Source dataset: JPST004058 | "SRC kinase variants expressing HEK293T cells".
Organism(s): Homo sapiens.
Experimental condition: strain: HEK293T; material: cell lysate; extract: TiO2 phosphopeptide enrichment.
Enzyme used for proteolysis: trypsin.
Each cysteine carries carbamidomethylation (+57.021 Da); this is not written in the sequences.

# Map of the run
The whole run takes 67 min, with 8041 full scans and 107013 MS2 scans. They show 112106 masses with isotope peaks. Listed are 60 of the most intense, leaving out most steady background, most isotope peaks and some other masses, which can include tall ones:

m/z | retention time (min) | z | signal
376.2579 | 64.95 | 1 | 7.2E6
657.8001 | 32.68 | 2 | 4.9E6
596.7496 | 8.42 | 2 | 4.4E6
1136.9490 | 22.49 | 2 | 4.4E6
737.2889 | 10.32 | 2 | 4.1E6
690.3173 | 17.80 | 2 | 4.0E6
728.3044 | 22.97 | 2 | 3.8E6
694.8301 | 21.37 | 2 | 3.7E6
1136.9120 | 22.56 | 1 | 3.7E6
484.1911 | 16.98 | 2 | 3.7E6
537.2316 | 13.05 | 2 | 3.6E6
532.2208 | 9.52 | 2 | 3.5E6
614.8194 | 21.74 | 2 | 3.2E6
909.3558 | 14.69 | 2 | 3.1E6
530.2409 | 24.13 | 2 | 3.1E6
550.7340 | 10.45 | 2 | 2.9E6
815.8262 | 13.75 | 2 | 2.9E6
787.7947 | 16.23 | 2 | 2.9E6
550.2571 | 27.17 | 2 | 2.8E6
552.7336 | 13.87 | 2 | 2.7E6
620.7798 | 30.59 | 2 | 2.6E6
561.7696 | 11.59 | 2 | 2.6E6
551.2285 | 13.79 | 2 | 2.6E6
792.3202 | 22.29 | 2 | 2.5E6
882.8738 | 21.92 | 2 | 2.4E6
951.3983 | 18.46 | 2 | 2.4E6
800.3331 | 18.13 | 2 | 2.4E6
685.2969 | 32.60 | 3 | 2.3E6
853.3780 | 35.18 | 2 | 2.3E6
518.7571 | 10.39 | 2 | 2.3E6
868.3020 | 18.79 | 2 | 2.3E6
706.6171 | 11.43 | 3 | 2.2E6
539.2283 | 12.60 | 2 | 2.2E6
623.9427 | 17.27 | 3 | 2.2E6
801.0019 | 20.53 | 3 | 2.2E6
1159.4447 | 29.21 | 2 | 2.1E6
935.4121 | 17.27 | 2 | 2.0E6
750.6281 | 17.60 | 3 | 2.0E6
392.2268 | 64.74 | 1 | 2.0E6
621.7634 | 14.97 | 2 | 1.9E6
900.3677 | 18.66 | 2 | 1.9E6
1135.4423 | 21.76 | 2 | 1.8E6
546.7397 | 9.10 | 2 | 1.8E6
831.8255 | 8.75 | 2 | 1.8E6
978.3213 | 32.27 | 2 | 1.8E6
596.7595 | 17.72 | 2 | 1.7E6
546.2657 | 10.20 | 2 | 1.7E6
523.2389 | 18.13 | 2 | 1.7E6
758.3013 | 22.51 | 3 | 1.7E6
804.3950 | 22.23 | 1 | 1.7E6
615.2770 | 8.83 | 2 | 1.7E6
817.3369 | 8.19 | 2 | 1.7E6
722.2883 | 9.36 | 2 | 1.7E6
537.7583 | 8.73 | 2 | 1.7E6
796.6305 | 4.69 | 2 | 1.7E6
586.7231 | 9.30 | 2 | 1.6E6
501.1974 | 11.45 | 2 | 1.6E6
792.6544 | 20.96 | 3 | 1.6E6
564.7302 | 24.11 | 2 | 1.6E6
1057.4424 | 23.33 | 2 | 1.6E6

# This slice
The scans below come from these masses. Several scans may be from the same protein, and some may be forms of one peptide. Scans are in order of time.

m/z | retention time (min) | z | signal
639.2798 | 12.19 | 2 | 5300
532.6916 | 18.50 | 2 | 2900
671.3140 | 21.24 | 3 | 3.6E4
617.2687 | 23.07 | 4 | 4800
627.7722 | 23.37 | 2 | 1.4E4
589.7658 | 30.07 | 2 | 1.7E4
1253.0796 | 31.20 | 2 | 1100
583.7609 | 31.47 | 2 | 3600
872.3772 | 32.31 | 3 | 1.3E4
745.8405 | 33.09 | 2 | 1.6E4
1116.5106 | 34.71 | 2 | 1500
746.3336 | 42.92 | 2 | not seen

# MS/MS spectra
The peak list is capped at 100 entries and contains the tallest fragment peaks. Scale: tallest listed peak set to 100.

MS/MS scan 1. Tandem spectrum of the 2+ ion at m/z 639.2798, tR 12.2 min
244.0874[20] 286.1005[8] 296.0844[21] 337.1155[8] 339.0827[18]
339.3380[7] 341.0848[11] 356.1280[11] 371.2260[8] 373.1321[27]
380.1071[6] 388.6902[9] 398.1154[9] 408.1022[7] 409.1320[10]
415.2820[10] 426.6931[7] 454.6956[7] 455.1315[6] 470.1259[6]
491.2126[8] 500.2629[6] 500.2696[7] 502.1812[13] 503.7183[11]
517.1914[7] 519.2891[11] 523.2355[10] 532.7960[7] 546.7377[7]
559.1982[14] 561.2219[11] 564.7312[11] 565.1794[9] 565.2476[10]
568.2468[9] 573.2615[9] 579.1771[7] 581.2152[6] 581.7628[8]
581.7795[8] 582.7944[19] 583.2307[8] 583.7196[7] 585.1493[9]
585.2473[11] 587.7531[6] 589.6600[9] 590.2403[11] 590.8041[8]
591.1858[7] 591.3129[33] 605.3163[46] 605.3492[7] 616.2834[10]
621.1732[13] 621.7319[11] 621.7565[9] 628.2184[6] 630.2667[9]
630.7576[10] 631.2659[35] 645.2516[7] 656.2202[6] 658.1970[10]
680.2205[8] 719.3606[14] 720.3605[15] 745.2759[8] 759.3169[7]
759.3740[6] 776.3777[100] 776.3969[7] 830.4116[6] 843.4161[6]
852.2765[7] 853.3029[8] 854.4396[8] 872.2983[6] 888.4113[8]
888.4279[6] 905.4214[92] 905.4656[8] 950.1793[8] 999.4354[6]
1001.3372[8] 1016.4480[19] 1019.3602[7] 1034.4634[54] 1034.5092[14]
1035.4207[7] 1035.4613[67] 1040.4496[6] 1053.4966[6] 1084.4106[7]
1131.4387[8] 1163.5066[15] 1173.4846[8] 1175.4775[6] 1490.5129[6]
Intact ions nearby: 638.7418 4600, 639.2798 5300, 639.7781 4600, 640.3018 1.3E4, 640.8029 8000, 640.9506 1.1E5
Possible peptides:
  NEEEGNSEEIK | very strong
Fragment assignments:
mz,ion
776.3777,y7
905.4214,y8
1035.4613,y9 M+1
1034.4634,y9
605.3163,y5
373.1321,b3
1016.4480,y9-H2O
1163.5066,y10
559.1982,b5
719.3606,y6
502.1812,b4
630.7576,parent-NH3^2
573.2615,y10-H2O^2
630.2667,parent-H2O^2
388.6902,y7^2
888.4113,y8-NH3
1131.4387,b10
371.2260,y3-H2O
1001.3372,b9-NH3
500.2696,y4-H2O
656.2202,b6-NH3
872.2983,b8-NH3

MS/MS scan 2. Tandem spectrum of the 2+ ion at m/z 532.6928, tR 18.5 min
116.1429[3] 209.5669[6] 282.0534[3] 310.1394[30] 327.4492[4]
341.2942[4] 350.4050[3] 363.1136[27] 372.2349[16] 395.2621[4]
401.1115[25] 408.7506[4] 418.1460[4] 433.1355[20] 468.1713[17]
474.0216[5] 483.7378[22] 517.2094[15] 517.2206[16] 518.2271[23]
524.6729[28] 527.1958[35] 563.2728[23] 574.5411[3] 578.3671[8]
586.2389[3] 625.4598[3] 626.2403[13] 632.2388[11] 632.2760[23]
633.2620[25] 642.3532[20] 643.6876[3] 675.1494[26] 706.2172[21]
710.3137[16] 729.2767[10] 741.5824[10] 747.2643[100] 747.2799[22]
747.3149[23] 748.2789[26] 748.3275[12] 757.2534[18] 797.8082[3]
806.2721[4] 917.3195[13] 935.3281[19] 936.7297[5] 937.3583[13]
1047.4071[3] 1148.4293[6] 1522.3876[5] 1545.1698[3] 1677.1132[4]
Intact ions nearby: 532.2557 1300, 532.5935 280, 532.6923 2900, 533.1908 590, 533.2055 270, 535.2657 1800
Possible peptides:
  EGMDDVY(ph)R | very strong
Fragment assignments:
mz,ion
747.2643,y5
433.1355,b4
935.3281,y7
468.1713,y7^2
517.2206,y3
917.3195,y7-H2O
632.2388,y4
418.1460,y2

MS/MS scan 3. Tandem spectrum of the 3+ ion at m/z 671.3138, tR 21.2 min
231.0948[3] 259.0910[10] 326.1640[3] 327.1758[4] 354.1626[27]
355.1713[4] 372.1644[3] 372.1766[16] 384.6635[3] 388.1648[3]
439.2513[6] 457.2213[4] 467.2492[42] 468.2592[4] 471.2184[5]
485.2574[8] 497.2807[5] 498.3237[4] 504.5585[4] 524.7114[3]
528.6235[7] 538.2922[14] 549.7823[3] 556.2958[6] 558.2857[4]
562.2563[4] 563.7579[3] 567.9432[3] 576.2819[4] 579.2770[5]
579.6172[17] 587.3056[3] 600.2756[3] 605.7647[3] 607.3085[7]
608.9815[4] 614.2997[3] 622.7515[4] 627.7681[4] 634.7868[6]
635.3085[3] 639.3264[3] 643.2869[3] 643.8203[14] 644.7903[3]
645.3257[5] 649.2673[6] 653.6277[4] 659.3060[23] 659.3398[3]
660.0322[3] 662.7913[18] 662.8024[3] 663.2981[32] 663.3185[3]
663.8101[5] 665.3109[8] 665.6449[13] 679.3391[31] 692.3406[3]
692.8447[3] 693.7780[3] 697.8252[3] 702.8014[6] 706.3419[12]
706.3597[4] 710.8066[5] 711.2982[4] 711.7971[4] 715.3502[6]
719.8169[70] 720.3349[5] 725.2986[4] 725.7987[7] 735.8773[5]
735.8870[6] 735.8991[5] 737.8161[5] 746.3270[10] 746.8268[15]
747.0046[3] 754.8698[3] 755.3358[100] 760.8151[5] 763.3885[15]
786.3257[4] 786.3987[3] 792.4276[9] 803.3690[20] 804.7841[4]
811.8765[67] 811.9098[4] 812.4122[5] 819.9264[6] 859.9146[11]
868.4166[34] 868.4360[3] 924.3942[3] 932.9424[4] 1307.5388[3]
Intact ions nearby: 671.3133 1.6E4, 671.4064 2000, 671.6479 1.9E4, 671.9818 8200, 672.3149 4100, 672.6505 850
Possible peptides: unidentified

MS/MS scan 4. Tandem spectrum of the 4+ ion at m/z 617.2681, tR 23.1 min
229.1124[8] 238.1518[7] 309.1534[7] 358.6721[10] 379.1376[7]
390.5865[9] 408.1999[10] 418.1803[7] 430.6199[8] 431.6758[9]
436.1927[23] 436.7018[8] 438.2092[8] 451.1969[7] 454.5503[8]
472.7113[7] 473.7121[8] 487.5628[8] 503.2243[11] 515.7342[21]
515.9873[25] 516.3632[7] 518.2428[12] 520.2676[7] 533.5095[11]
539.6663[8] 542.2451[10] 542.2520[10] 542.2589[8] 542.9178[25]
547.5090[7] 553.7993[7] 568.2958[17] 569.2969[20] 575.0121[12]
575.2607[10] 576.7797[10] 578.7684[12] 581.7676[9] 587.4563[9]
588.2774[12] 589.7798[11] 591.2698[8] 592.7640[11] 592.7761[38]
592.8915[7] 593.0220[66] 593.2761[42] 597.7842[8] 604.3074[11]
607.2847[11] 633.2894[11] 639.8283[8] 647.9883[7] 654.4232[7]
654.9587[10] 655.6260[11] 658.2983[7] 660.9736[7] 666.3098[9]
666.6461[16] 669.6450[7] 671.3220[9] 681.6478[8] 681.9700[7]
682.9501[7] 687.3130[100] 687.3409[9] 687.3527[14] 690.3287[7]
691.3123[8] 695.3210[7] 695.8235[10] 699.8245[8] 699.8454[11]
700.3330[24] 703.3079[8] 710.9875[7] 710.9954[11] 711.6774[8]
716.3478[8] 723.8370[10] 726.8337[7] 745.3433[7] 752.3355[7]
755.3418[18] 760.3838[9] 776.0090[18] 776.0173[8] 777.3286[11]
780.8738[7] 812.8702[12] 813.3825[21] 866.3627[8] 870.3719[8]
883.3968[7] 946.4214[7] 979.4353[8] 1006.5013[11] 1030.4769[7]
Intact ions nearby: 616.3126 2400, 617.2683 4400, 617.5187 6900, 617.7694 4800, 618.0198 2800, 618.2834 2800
Possible peptides:
  AS(ph)PAPGSGHPEGPGAHLDM(ox)NSLDR | strong
  ASPAPGS(ph)GHPEGPGAHLDM(ox)NSLDR | very weak
The site of the modification is ambiguous.
Fragment assignments under the best match:
mz,ion
687.3130,y20^3
593.0220,parent-H3PO4^4 M+1
593.2761,parent-H3PO4^4 M+2
592.7761,parent-H3PO4^4
436.1927,PGSGH internal
755.3418,y14-H2O^2
812.8702,y15^2
604.3074,y5
607.2847,b8-H3PO4
710.9954,y21^3
654.9587,y19^3
695.8235,b16-H3PO4^2 M+1
542.2520,y15^3
671.3220,y12^2
687.3409,y6-CH4SO
591.2698,b14-H3PO4^2
699.8245,y13^2
866.3627,y7
979.4353,y8
691.3123,y13-NH3^2
1030.4769,y20^2
309.1534,b4-H3PO4
695.3210,b16-H3PO4^2
780.8738,y15-CH4SO^2

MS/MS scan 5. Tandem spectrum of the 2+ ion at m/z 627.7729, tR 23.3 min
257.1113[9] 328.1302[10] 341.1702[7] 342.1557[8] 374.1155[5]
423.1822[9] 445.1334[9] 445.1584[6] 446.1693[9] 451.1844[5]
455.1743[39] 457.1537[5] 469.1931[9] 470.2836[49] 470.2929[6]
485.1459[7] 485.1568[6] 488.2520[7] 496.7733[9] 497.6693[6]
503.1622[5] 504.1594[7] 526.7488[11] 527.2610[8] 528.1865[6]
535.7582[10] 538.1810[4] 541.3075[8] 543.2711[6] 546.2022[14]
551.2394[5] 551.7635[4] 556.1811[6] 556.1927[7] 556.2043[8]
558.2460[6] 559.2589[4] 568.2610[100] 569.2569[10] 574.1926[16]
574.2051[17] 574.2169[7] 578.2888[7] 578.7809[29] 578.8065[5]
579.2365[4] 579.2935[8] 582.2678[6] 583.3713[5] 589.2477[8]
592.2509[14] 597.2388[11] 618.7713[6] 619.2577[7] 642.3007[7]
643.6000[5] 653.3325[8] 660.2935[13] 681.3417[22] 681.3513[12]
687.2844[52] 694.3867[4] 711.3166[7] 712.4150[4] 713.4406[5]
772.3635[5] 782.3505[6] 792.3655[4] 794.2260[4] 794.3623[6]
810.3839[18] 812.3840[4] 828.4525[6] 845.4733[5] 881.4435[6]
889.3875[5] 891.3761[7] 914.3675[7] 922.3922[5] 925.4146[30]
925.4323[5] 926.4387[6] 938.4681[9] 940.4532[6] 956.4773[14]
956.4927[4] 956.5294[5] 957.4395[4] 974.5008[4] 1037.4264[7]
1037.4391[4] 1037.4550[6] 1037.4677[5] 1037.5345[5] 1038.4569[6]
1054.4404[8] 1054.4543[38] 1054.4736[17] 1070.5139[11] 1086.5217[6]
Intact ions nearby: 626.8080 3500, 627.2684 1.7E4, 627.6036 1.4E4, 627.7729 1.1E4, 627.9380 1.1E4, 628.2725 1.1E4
Possible peptides: unknown

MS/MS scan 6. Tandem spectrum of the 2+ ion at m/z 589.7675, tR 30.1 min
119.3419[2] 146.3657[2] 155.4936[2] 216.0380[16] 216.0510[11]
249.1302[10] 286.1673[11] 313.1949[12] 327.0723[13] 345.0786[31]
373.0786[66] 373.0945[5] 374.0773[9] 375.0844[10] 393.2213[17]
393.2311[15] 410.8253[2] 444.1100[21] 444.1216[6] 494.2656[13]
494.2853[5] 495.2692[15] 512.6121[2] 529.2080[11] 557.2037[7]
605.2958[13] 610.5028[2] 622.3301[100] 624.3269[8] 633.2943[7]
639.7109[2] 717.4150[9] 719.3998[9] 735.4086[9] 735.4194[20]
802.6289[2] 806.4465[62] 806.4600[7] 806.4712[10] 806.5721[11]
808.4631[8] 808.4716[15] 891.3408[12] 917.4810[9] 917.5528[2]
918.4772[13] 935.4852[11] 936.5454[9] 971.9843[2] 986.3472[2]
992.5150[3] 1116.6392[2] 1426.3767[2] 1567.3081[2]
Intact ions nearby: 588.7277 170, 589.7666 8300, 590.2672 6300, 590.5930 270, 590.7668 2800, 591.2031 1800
Possible peptides:
  Y(ph)EALQTFAR | very strong
Fragment assignments:
mz,ion
622.3301,y5
373.0786,b2
806.4465,y7
345.0786,a2
735.4194,y6
393.2213,y3
216.0380,a1
605.2958,y5-NH3
494.2656,y4
918.4772,y8-NH3
529.2080,a4
935.4852,y8
917.4810,y8-H2O
717.4150,y6-H2O
557.2037,b4
444.1216,b3

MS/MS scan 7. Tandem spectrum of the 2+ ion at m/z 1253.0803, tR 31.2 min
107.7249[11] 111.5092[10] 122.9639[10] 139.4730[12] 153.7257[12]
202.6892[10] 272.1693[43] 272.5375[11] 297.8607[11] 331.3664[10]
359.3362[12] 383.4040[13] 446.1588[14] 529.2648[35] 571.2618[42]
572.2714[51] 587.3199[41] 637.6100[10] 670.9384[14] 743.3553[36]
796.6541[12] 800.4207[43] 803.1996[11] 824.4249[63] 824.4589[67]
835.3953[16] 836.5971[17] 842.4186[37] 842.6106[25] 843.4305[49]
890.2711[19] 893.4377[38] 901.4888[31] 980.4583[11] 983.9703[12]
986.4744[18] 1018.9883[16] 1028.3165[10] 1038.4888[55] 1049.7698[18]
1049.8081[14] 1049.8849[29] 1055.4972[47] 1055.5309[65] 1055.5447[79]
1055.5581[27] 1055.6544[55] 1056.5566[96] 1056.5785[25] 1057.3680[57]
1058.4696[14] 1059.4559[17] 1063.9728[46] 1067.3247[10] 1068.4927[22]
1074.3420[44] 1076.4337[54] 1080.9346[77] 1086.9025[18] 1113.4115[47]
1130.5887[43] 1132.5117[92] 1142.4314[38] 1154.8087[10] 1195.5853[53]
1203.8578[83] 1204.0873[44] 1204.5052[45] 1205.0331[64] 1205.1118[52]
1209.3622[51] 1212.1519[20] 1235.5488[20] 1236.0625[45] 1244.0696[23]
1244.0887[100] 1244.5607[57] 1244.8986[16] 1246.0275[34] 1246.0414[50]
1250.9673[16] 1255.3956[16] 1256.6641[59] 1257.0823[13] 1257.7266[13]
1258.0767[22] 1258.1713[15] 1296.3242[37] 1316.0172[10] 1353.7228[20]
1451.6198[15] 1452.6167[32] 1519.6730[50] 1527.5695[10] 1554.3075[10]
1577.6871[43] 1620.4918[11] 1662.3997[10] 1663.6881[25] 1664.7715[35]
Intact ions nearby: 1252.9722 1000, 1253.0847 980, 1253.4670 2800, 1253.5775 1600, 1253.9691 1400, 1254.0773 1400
Possible peptides:
  ELQAEATVSGS(ph)PEAPGTNVVSEPR | moderate
  ELQAEATVS(ph)GSPEAPGTNVVSEPR | very weak
The site of the modification is ambiguous.
Fragment assignments under the best match:
mz,ion
1056.5566,y10 M+1
1055.5447,y10
824.4249,b8-H2O
1244.5607,parent-NH3^2
1519.6730,y14
1055.4972,b11-H3PO4
1204.0873,parent-H3PO4^2
800.4207,y7
272.1693,y2
571.2618,b5
587.3199,y5
842.4186,b8
743.3553,b7
1244.0696,parent-H2O^2
986.4744,b10
1059.4559,y21-NH3^2
1018.9883,y21-H3PO4^2

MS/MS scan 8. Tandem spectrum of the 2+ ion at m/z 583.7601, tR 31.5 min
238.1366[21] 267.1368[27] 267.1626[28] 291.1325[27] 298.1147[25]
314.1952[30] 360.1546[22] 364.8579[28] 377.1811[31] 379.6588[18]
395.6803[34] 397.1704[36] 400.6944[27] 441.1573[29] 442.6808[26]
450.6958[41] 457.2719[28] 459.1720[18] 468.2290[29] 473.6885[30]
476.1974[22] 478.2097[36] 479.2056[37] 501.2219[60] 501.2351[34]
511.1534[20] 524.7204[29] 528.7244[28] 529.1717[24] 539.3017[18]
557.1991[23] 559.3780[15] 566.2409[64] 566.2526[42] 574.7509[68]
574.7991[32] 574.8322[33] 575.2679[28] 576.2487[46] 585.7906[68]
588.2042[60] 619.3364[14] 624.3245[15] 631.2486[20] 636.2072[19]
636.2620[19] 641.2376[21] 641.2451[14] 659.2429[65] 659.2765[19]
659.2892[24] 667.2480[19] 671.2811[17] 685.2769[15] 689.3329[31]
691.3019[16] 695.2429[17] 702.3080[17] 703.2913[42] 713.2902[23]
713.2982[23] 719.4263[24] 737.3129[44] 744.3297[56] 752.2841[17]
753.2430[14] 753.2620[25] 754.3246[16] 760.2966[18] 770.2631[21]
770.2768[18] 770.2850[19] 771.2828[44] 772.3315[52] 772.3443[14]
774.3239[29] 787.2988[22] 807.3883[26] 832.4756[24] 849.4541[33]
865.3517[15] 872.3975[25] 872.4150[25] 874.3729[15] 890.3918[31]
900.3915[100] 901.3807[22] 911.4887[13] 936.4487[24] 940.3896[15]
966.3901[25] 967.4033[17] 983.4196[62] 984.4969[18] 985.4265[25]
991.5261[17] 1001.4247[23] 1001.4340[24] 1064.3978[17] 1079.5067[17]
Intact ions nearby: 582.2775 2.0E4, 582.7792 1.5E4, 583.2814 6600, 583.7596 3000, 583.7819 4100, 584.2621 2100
Possible peptides:
  SKY(ph)EALQTF | very strong
Fragment assignments:
mz,ion
900.3915,b7
574.7509,parent-H2O^2
659.2429,b5
983.4196,b8-H2O
501.2219,b8^2
588.2042,b4
744.3297,a6
772.3315,b6
450.6958,b7^2
377.1811,y3-H2O
441.1573,b3-H2O
267.1368,y2
872.3975,a7
1001.4340,b8
557.1991,Y(ph)EAL internal
641.2376,b5-H2O
631.2486,a5
459.1720,b3
754.3246,b6-H2O

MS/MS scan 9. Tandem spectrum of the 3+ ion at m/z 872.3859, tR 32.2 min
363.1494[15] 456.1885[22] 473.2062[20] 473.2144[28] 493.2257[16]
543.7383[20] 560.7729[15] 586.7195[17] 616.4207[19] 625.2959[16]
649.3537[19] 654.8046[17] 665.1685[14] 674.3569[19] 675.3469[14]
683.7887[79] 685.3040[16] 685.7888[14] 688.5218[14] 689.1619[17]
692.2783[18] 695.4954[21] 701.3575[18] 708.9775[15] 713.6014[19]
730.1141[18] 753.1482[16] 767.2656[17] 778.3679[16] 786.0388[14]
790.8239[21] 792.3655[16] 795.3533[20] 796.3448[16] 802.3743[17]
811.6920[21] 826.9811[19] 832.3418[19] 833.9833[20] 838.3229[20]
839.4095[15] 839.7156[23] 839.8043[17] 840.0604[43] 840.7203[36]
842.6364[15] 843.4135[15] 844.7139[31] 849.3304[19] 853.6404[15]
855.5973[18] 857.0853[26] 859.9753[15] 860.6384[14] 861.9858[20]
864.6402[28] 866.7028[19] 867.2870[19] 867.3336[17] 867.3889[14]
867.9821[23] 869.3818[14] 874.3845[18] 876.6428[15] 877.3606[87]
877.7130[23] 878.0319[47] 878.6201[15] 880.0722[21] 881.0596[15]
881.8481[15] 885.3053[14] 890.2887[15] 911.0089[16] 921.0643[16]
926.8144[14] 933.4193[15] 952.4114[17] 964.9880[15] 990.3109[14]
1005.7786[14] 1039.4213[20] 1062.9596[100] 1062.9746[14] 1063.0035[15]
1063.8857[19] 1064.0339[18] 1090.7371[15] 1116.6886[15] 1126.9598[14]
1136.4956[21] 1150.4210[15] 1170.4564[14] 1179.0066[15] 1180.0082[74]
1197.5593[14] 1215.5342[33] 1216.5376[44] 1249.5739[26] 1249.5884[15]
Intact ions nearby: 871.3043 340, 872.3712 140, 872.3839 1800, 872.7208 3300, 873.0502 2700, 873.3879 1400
Possible peptides:
  NAASFPLRS(ph)PQPVCS(ph)PAGSEGTPK | strong
Fragment assignments:
mz,ion
1062.9596,y19^2
683.7887,y13^2
1180.0082,y21^2
1215.5342,y22^2
473.2144,b5-H2O
1249.5739,b11
839.7156,parent-H3PO4^3
1136.4956,y20^2
866.7028,parent-NH3^3
674.3569,b13-H3PO4^2
701.3575,b7
625.2959,b11^2
796.3448,y15^2
843.4135,y9
1126.9598,b21-H2O^2
1170.4564,y11

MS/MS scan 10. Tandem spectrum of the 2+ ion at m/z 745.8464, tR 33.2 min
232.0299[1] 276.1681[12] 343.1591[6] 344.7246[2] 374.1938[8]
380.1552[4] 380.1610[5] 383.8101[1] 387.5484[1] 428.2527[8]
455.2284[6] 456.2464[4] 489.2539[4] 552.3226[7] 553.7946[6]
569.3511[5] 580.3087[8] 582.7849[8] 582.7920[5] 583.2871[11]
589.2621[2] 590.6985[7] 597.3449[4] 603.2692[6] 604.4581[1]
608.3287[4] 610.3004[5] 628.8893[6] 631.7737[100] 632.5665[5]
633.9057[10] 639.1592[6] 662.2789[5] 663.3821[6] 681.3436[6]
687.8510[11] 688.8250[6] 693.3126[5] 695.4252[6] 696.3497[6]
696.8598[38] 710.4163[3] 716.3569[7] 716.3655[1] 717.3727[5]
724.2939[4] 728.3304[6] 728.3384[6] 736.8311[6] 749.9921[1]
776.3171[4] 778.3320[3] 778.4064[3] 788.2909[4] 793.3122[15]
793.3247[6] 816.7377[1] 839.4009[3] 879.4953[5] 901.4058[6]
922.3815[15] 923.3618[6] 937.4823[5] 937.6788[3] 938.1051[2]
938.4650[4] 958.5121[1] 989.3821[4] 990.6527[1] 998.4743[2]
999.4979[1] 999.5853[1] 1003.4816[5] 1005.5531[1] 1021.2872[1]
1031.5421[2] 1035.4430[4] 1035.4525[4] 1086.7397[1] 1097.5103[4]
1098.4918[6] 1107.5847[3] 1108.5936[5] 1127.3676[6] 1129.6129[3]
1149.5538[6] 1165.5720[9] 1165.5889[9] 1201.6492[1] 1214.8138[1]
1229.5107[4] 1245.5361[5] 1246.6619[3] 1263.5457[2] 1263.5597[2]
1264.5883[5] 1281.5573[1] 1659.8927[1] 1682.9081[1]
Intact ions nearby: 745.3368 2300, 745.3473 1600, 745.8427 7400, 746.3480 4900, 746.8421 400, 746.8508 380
Possible peptides:
  VQDLIEGHLTAS(ph)Q | weak
  VQDLIEGHLT(ph)ASQ | weak
The site of the modification is ambiguous.
Fragment assignments under the best match:
mz,ion
696.8598,parent-H3PO4^2
922.3815,y8
583.2871,y11-H3PO4^2
1165.5889,y11-H3PO4
580.3087,b11-H2O^2
428.2527,a4
793.3247,y7
343.1591,b3
553.7946,b10^2
681.3436,b6-NH3
736.8311,parent-H2O^2
937.4823,y9-H3PO4
1245.5361,y11-H2O
1035.4525,y9
456.2464,b4
1246.6619,b12-H3PO4
1263.5597,y11
1005.5531,b9

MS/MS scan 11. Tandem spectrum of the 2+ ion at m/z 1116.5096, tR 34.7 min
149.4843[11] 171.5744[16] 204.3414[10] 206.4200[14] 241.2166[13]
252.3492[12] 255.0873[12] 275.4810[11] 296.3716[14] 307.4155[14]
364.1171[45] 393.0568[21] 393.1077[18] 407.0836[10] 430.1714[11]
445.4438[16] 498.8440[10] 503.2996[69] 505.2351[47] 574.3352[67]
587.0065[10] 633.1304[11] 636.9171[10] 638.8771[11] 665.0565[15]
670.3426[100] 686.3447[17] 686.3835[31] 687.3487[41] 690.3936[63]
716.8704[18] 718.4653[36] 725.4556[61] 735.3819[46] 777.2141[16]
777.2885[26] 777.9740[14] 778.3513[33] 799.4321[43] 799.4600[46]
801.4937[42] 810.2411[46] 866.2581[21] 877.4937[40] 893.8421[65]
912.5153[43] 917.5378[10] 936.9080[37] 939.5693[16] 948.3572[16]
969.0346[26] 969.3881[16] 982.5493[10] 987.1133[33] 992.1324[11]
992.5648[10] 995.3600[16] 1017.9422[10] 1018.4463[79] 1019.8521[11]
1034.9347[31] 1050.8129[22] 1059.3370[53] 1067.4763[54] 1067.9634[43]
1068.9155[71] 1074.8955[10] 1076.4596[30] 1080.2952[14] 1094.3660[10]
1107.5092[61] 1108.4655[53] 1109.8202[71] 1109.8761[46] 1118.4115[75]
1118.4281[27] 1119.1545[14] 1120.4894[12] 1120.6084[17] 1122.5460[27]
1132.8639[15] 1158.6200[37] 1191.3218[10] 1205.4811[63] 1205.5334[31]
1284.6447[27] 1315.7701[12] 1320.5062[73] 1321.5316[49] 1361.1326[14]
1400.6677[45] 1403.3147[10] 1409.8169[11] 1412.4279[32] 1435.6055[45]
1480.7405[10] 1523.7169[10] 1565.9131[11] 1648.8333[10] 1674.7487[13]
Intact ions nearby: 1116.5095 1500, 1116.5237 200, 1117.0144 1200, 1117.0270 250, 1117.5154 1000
Possible peptides:
  TSQQLQLIDEQDSYIQS(ph)R | weak
  TSQQLQLIDEQDS(ph)YIQSR | very weak
  TSQQLQLIDEQDSY(ph)IQSR | very weak
The site of the modification is ambiguous.
Fragment assignments under the best match:
mz,ion
1320.5062,y10
1205.4811,y9
1107.5092,parent-H2O^2
735.3819,y6-H3PO4
912.5153,b8
799.4321,b7
1076.4596,y8
1284.6447,b11
686.3447,b6
1674.7487,y13

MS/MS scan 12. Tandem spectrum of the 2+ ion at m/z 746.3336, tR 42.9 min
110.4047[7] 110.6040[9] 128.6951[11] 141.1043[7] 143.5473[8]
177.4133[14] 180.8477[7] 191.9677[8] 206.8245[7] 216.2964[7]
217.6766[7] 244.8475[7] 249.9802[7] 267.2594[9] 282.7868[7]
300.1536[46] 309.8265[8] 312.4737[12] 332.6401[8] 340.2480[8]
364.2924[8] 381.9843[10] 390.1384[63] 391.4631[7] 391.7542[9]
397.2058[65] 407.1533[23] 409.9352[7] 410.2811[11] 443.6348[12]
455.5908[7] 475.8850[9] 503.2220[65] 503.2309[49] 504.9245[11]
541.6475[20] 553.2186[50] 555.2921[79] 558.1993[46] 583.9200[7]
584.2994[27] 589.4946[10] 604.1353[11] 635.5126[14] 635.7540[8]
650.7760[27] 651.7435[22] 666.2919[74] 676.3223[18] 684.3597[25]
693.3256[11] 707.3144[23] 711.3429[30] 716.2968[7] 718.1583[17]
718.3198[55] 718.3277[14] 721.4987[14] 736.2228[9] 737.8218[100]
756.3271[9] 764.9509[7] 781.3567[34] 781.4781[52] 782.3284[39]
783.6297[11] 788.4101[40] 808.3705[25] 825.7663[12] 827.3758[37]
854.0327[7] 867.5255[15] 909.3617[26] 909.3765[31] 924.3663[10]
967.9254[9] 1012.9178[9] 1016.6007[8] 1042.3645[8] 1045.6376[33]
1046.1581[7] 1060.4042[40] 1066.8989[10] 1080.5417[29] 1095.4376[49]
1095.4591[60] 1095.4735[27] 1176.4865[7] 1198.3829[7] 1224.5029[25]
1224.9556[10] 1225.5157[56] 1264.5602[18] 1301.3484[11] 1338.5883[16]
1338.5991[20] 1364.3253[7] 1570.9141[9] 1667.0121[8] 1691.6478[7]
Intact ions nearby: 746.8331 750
Possible peptides:
  GPLEWQDYIY(ph)K | very strong
Fragment assignments:
mz,ion
737.8218,parent-NH3^2
666.2919,y4
397.2058,b4
390.1384,y2
1095.4591,y7
503.2309,y3
909.3765,y6
711.3429,b6
808.3705,b7-H2O
1224.5029,y8
693.3256,b6-H2O

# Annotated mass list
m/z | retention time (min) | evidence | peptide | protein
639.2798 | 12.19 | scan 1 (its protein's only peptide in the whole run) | NEEEGNSEEIK | ZMPSTE24 (rests on one peptide)
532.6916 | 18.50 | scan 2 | EGMDDVY(ph)R | ZNF507
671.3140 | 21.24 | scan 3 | not assigned | -
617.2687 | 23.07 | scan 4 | AS(ph)PAPGSGHPEGPGAHLDM(ox)NSLDR (site uncertain) | TOMM70
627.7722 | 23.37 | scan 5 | not assigned | -
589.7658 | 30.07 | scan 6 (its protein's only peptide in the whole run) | Y(ph)EALQTFAR | MAFG (or a close relative) (rests on one peptide)
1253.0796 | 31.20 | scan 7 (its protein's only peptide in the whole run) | ELQAEATVSGS(ph)PEAPGTNVVSEPR (site uncertain) | UBXN6 (rests on one peptide)
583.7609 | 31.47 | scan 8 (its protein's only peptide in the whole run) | SKY(ph)EALQTF | MAFG (or a close relative) (rests on one peptide)
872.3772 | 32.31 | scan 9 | NAASFPLRS(ph)PQPVCS(ph)PAGSEGTPK | NIPBL
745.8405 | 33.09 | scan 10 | VQDLIEGHLTAS(ph)Q (site uncertain) | GEMIN6
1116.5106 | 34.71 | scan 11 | TSQQLQLIDEQDSYIQS(ph)R (site uncertain) | STX5
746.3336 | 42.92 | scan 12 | GPLEWQDYIY(ph)K | GEMIN6

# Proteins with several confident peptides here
- Scans 6 and 8: 2 peptides of Transcription factor MafG (MAFG, O15525). These scans cover residues 109-119 of its 162 residues. Each could also come from a close relative.
- Scans 10 and 12: 2 peptides of Gem-associated protein 6 (GEMIN6, Q8WXD5). These scans cover residues 8-18 and 155-167 of its 167 residues.